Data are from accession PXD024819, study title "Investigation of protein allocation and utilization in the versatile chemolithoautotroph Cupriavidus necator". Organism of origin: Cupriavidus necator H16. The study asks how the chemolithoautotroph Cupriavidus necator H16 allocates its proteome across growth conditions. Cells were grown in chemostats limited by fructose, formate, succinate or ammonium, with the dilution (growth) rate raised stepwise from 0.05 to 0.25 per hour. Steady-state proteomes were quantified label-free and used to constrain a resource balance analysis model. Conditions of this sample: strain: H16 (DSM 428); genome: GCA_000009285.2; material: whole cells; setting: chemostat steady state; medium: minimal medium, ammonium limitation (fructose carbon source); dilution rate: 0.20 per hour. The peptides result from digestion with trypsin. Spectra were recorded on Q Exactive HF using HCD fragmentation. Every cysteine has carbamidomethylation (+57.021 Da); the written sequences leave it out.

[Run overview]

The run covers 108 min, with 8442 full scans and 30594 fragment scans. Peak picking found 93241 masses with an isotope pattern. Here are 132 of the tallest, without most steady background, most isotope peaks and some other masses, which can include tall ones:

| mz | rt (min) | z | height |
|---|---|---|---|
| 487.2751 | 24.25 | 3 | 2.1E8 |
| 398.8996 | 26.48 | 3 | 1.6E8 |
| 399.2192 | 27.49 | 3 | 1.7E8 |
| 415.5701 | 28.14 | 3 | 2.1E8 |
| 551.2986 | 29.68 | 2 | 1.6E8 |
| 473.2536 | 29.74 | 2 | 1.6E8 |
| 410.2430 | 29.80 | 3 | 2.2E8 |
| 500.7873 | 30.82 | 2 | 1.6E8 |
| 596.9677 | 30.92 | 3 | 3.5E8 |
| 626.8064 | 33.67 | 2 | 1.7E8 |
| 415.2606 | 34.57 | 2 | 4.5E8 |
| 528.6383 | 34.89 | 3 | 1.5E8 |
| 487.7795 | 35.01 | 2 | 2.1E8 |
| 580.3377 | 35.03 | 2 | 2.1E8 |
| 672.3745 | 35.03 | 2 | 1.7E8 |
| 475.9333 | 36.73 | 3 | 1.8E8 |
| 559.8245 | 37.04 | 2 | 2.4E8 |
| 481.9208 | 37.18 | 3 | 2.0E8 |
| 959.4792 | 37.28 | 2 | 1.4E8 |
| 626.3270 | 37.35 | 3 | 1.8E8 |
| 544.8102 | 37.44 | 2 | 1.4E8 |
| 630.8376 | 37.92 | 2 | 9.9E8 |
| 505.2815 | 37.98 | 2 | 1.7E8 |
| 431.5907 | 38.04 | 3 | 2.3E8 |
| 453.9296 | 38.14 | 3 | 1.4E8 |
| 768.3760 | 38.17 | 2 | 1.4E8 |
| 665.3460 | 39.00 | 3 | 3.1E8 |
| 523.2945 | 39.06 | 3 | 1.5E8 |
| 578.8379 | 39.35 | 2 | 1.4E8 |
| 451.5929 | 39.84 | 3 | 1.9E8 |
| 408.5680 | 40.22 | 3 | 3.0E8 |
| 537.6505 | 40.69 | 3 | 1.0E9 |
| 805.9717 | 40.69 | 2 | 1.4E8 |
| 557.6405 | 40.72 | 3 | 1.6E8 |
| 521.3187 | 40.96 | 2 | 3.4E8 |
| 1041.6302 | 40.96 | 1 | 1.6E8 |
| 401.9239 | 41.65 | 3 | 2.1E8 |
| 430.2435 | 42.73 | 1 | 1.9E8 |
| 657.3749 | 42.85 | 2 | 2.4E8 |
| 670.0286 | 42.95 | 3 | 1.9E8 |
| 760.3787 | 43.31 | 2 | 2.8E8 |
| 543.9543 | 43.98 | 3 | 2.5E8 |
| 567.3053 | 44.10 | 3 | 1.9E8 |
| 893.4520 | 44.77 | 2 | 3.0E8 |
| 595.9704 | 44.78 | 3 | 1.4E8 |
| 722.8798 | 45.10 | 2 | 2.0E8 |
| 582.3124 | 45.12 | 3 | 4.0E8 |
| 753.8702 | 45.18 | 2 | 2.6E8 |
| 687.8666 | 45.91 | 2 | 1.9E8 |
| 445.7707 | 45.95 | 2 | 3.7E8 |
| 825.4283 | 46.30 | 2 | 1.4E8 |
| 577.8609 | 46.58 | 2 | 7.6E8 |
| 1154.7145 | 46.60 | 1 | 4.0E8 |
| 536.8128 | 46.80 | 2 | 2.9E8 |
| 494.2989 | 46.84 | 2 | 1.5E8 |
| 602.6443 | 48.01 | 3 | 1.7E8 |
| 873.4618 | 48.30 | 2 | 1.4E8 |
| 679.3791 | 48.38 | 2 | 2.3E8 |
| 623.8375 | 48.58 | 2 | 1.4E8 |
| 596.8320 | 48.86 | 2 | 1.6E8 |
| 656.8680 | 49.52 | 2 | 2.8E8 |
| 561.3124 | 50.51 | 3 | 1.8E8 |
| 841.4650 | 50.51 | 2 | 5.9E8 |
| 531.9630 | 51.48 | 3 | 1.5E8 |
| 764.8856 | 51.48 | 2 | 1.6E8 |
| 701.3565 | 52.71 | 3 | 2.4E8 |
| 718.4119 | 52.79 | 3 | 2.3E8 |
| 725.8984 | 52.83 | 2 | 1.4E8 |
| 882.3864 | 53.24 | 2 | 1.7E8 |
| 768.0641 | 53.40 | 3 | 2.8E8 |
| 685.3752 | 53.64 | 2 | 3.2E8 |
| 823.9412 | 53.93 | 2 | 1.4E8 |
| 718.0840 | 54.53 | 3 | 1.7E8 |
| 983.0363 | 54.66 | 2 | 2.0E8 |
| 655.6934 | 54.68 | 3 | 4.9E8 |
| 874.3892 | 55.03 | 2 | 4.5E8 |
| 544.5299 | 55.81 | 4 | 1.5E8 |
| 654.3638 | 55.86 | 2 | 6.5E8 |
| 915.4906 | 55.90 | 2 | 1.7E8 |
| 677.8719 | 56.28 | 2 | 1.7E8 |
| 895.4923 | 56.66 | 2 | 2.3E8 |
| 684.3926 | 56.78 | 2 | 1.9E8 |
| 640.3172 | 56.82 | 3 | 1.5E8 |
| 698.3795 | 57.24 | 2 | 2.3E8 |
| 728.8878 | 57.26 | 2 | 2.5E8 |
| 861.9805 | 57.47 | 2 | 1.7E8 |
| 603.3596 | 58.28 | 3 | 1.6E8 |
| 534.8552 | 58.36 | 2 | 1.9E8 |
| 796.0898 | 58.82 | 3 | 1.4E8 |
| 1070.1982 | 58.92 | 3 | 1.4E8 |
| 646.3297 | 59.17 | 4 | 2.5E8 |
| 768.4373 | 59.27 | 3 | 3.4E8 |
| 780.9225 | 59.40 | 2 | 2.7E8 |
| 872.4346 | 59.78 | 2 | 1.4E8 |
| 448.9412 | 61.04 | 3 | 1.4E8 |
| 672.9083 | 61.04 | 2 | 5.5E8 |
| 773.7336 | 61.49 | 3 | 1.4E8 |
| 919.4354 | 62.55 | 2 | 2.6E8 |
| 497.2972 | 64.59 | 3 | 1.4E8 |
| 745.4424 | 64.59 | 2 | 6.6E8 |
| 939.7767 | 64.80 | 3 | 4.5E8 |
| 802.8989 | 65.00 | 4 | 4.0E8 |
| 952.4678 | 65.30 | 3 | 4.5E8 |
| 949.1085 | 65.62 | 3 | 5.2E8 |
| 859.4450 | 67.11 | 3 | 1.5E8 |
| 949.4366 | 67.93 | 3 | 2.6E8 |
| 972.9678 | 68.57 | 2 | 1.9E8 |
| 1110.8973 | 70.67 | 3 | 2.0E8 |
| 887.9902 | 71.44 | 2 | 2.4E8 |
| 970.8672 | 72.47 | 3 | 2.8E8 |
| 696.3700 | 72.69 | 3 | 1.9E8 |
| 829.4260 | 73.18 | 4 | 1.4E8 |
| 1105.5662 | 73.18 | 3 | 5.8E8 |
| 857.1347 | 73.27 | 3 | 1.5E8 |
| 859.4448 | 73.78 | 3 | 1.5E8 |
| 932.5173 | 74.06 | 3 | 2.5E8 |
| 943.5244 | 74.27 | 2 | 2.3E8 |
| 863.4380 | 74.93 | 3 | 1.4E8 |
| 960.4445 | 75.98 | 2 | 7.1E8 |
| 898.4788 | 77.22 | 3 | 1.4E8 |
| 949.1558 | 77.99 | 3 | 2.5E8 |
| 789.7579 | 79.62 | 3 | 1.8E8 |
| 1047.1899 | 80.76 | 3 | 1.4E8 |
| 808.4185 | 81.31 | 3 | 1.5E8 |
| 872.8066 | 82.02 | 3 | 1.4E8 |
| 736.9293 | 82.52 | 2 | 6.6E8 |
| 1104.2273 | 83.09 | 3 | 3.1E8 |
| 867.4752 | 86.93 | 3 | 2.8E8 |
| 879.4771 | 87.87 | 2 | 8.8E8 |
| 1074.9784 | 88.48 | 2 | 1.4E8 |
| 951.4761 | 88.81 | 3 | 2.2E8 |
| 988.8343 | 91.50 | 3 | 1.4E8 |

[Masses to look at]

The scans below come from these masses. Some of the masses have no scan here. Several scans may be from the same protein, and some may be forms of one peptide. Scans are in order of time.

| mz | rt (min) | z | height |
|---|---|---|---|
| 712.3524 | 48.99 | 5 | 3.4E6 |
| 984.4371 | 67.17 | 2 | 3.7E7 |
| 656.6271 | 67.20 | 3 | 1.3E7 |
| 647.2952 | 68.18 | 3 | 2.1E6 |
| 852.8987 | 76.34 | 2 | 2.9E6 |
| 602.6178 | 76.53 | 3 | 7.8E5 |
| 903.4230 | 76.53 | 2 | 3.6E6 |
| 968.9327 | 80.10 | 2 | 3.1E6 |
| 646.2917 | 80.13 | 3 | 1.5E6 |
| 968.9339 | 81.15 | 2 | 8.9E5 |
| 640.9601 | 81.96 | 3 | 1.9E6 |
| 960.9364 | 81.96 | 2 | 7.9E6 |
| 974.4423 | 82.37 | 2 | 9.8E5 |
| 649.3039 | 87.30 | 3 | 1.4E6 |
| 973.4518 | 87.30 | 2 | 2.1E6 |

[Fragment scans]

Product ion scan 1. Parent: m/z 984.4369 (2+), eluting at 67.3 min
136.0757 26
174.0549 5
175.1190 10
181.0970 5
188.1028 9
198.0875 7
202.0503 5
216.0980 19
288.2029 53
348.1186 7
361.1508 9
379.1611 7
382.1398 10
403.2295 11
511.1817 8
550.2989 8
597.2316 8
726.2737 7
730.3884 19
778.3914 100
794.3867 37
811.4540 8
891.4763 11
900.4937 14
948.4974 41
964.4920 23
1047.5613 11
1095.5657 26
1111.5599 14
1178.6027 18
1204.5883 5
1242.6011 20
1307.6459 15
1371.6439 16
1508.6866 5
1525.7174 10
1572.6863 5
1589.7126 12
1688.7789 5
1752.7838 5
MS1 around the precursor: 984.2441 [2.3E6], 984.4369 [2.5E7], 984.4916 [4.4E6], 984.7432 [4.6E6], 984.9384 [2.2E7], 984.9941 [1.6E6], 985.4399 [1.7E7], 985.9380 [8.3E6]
Interpreted peaks: 778.3914 y6, 288.2029 y2, 948.4974 y8, 136.0757 imm(Y), 1095.5657 y9, 1242.6011 y10, 216.0980 b2, 1178.6027 y10-CH4SO, 1371.6439 y11, 1307.6459 y11-CH4SO, 1589.7126 y12, 891.4763 y7, 403.2295 y3, 175.1190 y1, 1525.7174 y12-CH4SO, 382.1398 int YW[Dioxidation], 188.1028 a2, 361.1508 b3-H2O, 550.2989 y4, 511.1817 int YW[Dioxidation]E, 597.2316 b4, 198.0875 b2-H2O, 726.2737 b5, 379.1611 b3, 348.1186 int W[Dioxidation]E, 1572.6863 y12-NH3, 1688.7789 y13-CH4SO, 1752.7838 y13
Best hit: NTYW[Dioxidation]EM[Oxidation]FGLPMFDLR (90%)

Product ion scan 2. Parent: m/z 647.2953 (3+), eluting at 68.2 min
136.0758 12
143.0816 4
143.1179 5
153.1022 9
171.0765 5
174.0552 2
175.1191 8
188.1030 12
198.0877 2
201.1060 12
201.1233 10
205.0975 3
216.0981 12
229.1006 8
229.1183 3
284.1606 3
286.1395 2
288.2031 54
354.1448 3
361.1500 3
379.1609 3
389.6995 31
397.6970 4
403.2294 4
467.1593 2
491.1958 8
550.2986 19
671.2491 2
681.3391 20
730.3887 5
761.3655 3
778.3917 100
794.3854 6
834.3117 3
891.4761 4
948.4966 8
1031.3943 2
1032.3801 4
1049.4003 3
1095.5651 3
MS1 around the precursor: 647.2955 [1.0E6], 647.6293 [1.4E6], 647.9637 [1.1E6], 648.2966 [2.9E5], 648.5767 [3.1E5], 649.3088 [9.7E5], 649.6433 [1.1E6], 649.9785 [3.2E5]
Relative to scan 1, this peptide measures about 28.00 Da lighter. Shared peaks include that scan's y1, y2, y3, y4, y6, y7, y8 and y9.
Interpreted peaks: 778.3917 y6, 288.2031 y2, 389.6995 y6++, 681.3391 y5, 550.2986 y4, 216.0981 b2, 136.0758 imm(Y), 201.1060 int PM-CO, 188.1030 a2, 201.1233 int DL-CO, 175.1191 y1, 229.1006 int PM, 491.1958 int PMFD, 948.4966 y8, 403.2294 y3, 891.4761 y7, 1032.3801 b8-NH3, 361.1500 b3-H2O, 354.1448 int YW[Trp->Kynurenin], 1095.5651 y9, 205.0975 int FG, 761.3655 y6-NH3, 1049.4003 b8, 379.1609 b3, 229.1183 int DL, 467.1593 int W[Trp->Kynurenin]EM[Oxidation], 1031.3943 b8-H2O, 198.0877 b2-H2O
Best hit: NTYW[Trp->Kynurenin]EM[Oxidation]FGLPMFDLR (90%)

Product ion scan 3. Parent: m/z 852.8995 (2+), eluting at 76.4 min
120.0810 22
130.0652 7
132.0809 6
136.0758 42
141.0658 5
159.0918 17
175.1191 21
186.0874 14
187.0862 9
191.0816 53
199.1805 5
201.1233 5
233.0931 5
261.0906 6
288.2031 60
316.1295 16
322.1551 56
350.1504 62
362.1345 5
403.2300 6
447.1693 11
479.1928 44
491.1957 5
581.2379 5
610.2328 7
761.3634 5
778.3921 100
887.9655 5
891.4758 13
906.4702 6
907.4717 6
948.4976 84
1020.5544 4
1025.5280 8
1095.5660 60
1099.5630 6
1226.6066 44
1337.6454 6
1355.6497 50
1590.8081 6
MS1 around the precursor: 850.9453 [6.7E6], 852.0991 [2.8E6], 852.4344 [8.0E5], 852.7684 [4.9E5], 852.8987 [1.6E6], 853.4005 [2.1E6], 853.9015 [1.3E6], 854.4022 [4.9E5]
Relative to scan 2, the neutral mass is about 235.08 Da lighter. Shared peaks include that scan's y1, y2, y3, y6, y7, y8 and y9.
Interpreted peaks: 778.3921 y6, 948.4976 y8, 350.1504 b2, 1095.5660 y9, 288.2031 y2, 322.1551 a2, 1355.6497 y11, 479.1928 b3, 1226.6066 y10, 136.0758 imm(Y), 120.0810 imm(F), 175.1191 y1, 159.0918 imm(W), 316.1295 int WE, 891.4758 y7, 447.1693 int WEM, 610.2328 b4, 403.2300 y3, 1337.6454 y11-H2O, 261.0906 int EM, 491.1957 int PMFD, 761.3634 y6-NH3
Best hit: YWEMFGLPMFDLR (99%)

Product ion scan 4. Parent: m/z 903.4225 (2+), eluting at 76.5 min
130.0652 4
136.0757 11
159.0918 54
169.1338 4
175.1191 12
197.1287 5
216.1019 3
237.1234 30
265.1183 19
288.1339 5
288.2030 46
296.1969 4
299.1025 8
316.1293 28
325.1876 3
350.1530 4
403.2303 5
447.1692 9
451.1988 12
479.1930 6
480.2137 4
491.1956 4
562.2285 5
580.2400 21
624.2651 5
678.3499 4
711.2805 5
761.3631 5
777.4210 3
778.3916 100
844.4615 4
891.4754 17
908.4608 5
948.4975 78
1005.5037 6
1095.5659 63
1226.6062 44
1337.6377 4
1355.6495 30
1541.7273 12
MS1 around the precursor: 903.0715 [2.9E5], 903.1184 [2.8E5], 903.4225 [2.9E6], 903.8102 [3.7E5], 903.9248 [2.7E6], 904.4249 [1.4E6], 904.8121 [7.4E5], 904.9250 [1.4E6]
Relative to scan 3, the neutral mass is about 101.05 Da heavier. Shared peaks include that scan's y2, y3, y6, y7, y8, y9, y10 and y11. Moved by the same mass: that scan's b2 to 451.1988 (b3 here), b3 to 580.2400 (b4 here), b4 to 711.2805 (b5 here).
Interpreted peaks: 778.3916 y6, 948.4975 y8, 1095.5659 y9, 159.0918 imm(W), 288.2030 y2, 1226.6062 y10, 237.1234 a2, 1355.6495 y11, 316.1293 int WE, 580.2400 b4, 265.1183 b2, 891.4754 y7, 175.1191 y1, 1541.7273 y12, 451.1988 b3, 136.0757 imm(Y), 447.1692 int WEM, 479.1930 int YWE, 288.1339 int WE-CO, 761.3631 y6-NH3, 711.2805 b5, 562.2285 b4-H2O, 403.2303 y3, 350.1530 int YW, 491.1956 int PMFD, 1337.6377 y11-H2O
Best hit: TYWEMFGLPMFDLR (99%)

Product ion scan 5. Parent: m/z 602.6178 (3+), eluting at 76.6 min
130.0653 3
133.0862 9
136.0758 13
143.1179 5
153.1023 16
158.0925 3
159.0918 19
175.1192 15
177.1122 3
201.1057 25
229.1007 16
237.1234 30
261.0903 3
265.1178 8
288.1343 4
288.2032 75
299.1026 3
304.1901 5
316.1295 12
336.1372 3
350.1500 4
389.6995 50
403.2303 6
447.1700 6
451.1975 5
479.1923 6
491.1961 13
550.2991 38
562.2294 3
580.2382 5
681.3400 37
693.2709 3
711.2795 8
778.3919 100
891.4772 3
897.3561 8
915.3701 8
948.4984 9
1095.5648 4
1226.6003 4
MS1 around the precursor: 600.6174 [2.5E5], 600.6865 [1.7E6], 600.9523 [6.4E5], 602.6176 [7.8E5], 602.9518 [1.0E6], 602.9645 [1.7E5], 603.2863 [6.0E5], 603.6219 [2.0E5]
The same neutral mass as scan 4, at another charge and at about the same time. Recurring here: scan 4's y1, y2, y3, y6, y7, y8, y9 and y10.
Interpreted peaks: 778.3919 y6, 288.2032 y2, 389.6995 y6++, 550.2991 y4, 681.3400 y5, 237.1234 a2, 201.1057 int PM-CO, 159.0918 imm(W), 229.1007 int PM, 175.1192 y1, 136.0758 imm(Y), 491.1961 int PMFD, 316.1295 int WE, 948.4984 y8, 915.3701 b7, 265.1178 b2, 897.3561 b7-H2O, 711.2795 b5, 479.1923 int YWE, 447.1700 int WEM, 403.2303 y3, 580.2382 b4, 451.1975 b3, 1226.6003 y10, 288.1343 int WE-CO, 350.1500 int YW, 1095.5648 y9, 158.0925 y1-NH3, 693.2709 b5-H2O, 562.2294 b4-H2O, 336.1372 int MFG, 261.0903 int EM, 891.4772 y7
Best hit: TYWEMFGLPMFDLR (99%)

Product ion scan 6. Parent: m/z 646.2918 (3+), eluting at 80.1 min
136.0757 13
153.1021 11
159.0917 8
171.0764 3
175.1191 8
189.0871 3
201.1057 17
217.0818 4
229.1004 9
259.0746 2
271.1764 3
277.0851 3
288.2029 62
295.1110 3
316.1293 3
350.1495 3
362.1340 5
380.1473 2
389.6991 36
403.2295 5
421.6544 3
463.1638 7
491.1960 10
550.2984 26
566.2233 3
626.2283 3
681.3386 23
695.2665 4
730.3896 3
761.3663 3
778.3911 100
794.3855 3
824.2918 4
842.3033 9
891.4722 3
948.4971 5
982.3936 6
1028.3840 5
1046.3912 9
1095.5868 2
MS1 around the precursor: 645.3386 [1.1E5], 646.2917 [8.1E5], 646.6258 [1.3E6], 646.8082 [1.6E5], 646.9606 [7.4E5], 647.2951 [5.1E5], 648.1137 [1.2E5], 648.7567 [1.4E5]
Compared with scan 2, this peptide measures about 3.01 Da lighter. The peaks in common include scan 2's y2, y3, y4, y5, y6, y6++, y7 and y8. Shifted by that mass: scan 2's b8 to 1046.3912.
Interpreted peaks: 778.3911 y6, 288.2029 y2, 389.6991 y6++, 550.2984 y4, 681.3386 y5, 201.1057 int PM-CO, 136.0757 imm(Y), 491.1960 int PMFD, 842.3033 b6, 1046.3912 b8, 229.1004 int PM, 175.1191 y1, 159.0917 imm(W), 463.1638 int WEM[Oxidation], 982.3936 b8-CH4SO, 1028.3840 b8-H2O, 948.4971 y8, 362.1340 b3-H2O, 403.2295 y3, 695.2665 b5, 824.2918 b6-H2O, 217.0818 b2, 761.3663 y6-NH3, 277.0851 int EM[Oxidation], 891.4722 y7, 295.1110 int M[Oxidation]F, 316.1293 int WE, 626.2283 int YWEM[Oxidation], 189.0871 a2, 566.2233 b4, 350.1495 int YW, 271.1764 y2-NH3, 380.1473 b3, 259.0746 int EM[Oxidation]-H2O
Best hit: N[Deamidated]TYWEM[Oxidation]FGLPMFDLR (99%)

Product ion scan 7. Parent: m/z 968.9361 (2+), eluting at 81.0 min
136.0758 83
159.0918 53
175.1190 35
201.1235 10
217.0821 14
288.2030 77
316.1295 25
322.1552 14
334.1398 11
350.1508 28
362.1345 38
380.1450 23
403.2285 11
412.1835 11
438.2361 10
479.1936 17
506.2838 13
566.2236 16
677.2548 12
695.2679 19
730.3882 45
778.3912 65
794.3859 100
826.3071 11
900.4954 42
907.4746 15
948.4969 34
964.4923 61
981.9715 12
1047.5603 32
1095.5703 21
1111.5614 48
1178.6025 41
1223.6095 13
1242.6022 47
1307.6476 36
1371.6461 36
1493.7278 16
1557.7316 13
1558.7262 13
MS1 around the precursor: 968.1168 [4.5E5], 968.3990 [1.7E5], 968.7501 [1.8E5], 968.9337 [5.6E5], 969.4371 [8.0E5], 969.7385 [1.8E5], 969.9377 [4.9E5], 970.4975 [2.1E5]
The same neutral mass as scan 6, in a different charge state. A modification may sit on another residue here, which would move the fragments between the two sites. Recurring here: scan 6's b2, b3, b4, b5, y1, y2 and y3.
Interpreted peaks: 794.3859 y6, 136.0758 imm(Y), 288.2030 y2, 964.4923 y8, 159.0918 imm(W), 1111.5614 y9, 1242.6022 y10, 730.3882 y6-CH4SO, 900.4954 y8-CH4SO, 1178.6025 y10-CH4SO, 362.1345 b3-H2O, 1371.6461 y11, 1307.6476 y11-CH4SO, 175.1190 y1, 1047.5603 y9-CH4SO, 350.1508 int YW, 316.1295 int WE, 380.1450 b3, 695.2679 b5, 479.1936 int YWE, 1493.7278 y12-CH4SO, 566.2236 b4, 907.4746 y7, 217.0821 b2, 322.1552 int YW-CO, 1558.7262 y12 isotope, 1557.7316 y12, 677.2548 b5-H2O, 826.3071 b6, 403.2285 y3
Best hit: N[Deamidated]TYWEMFGLPM[Oxidation]FDLR (98%)

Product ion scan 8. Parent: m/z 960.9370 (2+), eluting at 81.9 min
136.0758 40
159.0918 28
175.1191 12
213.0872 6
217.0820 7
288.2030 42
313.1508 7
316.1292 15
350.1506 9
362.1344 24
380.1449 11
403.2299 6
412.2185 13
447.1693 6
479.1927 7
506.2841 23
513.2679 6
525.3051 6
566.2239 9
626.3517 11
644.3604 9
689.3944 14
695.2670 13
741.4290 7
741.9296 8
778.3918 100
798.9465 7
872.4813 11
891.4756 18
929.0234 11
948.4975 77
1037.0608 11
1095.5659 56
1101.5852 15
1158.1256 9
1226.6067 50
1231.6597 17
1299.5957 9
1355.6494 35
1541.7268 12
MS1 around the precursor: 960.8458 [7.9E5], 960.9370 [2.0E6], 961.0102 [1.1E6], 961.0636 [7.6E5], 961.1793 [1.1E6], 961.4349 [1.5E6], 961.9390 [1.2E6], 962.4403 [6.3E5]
Compared with scan 6, the neutral mass is about 15.99 Da lighter. The peaks in common include that scan's b4, b5, y1, y2, y3, y6, y7 and y8.
Interpreted peaks: 778.3918 y6, 948.4975 y8, 1095.5659 y9, 1226.6067 y10, 288.2030 y2, 136.0758 imm(Y), 1355.6494 y11, 159.0918 imm(W), 362.1344 b3-H2O, 891.4756 y7, 316.1292 int WE, 695.2670 b5, 175.1191 y1, 1541.7268 y12, 380.1449 b3, 566.2239 b4, 350.1506 int YW, 217.0820 b2, 479.1927 int YWE, 403.2299 y3, 447.1693 int WEM
Best hit: N[Deamidated]TYWEMFGLPMFDLR (98%)

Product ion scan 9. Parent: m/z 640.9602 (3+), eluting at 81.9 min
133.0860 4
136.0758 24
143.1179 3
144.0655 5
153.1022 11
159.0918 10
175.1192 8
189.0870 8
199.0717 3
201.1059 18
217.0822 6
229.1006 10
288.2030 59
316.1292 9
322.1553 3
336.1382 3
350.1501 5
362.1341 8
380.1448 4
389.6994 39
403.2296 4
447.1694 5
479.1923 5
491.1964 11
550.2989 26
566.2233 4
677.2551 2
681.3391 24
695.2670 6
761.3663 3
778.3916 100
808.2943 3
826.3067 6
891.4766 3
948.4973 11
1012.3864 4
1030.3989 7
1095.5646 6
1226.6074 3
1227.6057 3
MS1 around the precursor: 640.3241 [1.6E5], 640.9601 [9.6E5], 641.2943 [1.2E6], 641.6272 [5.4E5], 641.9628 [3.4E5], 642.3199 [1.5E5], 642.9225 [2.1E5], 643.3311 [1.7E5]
The same neutral mass as scan 8, in a different charge state and at about the same time. Shared peaks include that scan's y1, y2, y3, y6, y7, y8, y9 and y10.
Interpreted peaks: 778.3916 y6, 288.2030 y2, 389.6994 y6++, 550.2989 y4, 681.3391 y5, 136.0758 imm(Y), 201.1059 int PM-CO, 491.1964 int PMFD, 948.4973 y8, 159.0918 imm(W), 229.1006 int PM, 316.1292 int WE, 189.0870 a2, 175.1192 y1, 362.1341 b3-H2O, 1030.3989 b8, 1095.5646 y9, 217.0822 b2, 826.3067 b6, 695.2670 b5, 447.1694 int WEM, 350.1501 int YW, 479.1923 int YWE, 1012.3864 b8-H2O, 380.1448 b3, 403.2296 y3, 566.2233 b4, 761.3663 y6-NH3, 336.1382 int MFG, 322.1553 int YW-CO, 1227.6057 y10 isotope, 1226.6074 y10, 891.4766 y7, 808.2943 b6-H2O, 199.0717 b2-H2O, 677.2551 b5-H2O
Best hit: N[Deamidated]TYWEMFGLPMFDLR (99%)

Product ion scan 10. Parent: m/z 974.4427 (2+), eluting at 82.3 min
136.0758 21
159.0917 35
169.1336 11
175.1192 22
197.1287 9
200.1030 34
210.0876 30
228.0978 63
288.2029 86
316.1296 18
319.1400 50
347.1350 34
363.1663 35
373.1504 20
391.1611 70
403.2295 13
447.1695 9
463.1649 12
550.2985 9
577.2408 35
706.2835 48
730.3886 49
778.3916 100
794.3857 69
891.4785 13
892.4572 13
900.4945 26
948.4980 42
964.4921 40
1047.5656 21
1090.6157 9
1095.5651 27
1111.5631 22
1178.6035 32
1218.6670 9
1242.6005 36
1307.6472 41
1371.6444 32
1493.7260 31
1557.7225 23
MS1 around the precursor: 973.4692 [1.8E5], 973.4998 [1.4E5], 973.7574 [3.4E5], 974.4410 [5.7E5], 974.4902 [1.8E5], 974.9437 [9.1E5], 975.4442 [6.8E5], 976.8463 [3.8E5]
Relative to scan 8, this peptide measures about 27.01 Da heavier. The peaks in common include scan 8's y1, y2, y3, y6, y7, y8 and y9.
Interpreted peaks: 778.3916 y6, 288.2029 y2, 948.4980 y8, 159.0917 imm(W), 1095.5651 y9, 175.1192 y1, 136.0758 imm(Y), 403.2295 y3, 891.4785 y7, 447.1695 int WEM, 550.2985 y4
Best hit: [Formyl]-NTYWEMFGLPMFDLR (60%); alternatively NT[Formyl]YWEMFGLPMFDLR (5%); alternatively something unlisted (35%)
The doubt is over which residue is modified.

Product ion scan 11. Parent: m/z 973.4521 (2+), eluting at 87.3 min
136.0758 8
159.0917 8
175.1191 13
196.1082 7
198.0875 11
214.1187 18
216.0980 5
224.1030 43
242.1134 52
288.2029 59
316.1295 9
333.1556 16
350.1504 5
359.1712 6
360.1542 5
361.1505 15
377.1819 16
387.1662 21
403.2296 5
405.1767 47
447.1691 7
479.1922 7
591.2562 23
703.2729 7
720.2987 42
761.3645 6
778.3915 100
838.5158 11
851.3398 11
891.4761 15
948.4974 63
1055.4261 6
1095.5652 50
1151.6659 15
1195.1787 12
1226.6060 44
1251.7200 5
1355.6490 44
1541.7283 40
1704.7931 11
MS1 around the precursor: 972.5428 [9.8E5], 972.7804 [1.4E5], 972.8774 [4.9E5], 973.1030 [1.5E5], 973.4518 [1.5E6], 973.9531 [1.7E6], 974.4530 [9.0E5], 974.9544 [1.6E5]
Compared with scan 8, the neutral mass is about 25.03 Da heavier. Shared peaks include that scan's y3, y6, y7, y8, y9, y10, y11 and y12. Shifted by that mass: scan 8's b2 to 242.1134, b3 to 405.1767, b4 to 591.2562, b5 to 720.2987.
Interpreted peaks: 778.3915 y6, 948.4974 y8, 288.2029 y2, 242.1134 b2, 1095.5652 y9, 405.1767 b3, 1226.6060 y10, 1355.6490 y11, 224.1030 b2-H2O, 720.2987 b5, 1541.7283 y12, 591.2562 b4, 387.1662 b3-H2O, 214.1187 a2, 377.1819 a3, 891.4761 y7, 175.1191 y1, 851.3398 b6, 1704.7931 y13, 316.1295 int WE, 159.0917 imm(W), 136.0758 imm(Y), 447.1691 int WEM, 703.2729 b5-NH3, 479.1922 int YWE, 1055.4261 b8, 761.3645 y6-NH3, 403.2296 y3, 350.1504 int YW
Best hit: [Delta:H(2)C(2)]-NTYWEMFGLPMFDLR (85%); alternatively something unlisted (15%)

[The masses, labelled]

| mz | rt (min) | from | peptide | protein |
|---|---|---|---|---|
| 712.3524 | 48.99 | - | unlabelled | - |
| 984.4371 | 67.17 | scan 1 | NTYW[Dioxidation]EM[Oxidation]FGLPMFDLR | cbbS |
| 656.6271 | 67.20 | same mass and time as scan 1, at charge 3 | NTYW[Dioxidation]EM[Oxidation]FGLPMFDLR | cbbS |
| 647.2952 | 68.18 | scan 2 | NTYW[Trp->Kynurenin]EM[Oxidation]FGLPMFDLR | cbbS |
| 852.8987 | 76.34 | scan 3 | YWEMFGLPMFDLR | cbbS |
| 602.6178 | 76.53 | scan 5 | TYWEMFGLPMFDLR | cbbS |
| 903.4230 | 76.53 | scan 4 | TYWEMFGLPMFDLR | cbbS |
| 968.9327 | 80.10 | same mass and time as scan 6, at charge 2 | N[Deamidated]TYWEM[Oxidation]FGLPMFDLR | cbbS |
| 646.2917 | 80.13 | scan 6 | N[Deamidated]TYWEM[Oxidation]FGLPMFDLR | cbbS |
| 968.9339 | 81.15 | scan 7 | N[Deamidated]TYWEMFGLPM[Oxidation]FDLR | cbbS |
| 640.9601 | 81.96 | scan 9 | N[Deamidated]TYWEMFGLPMFDLR | cbbS |
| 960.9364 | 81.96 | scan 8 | N[Deamidated]TYWEMFGLPMFDLR | cbbS |
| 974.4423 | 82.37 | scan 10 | [Formyl]-NTYWEMFGLPMFDLR (uncertain) | cbbS, if the peptide is right |
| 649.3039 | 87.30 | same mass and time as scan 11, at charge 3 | [Delta:H(2)C(2)]-NTYWEMFGLPMFDLR | cbbS |
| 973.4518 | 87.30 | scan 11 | [Delta:H(2)C(2)]-NTYWEMFGLPMFDLR | cbbS |

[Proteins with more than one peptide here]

- Scans 1, 2, 3, 4, 5, 6, 7, 8, 9 and 11: 3 peptides of Ribulose bisphosphate carboxylase small subunit, plasmid (cbbS, Q59102). These scans cover residues 45-59 of its 139 residues. Scan 10 may belong here too.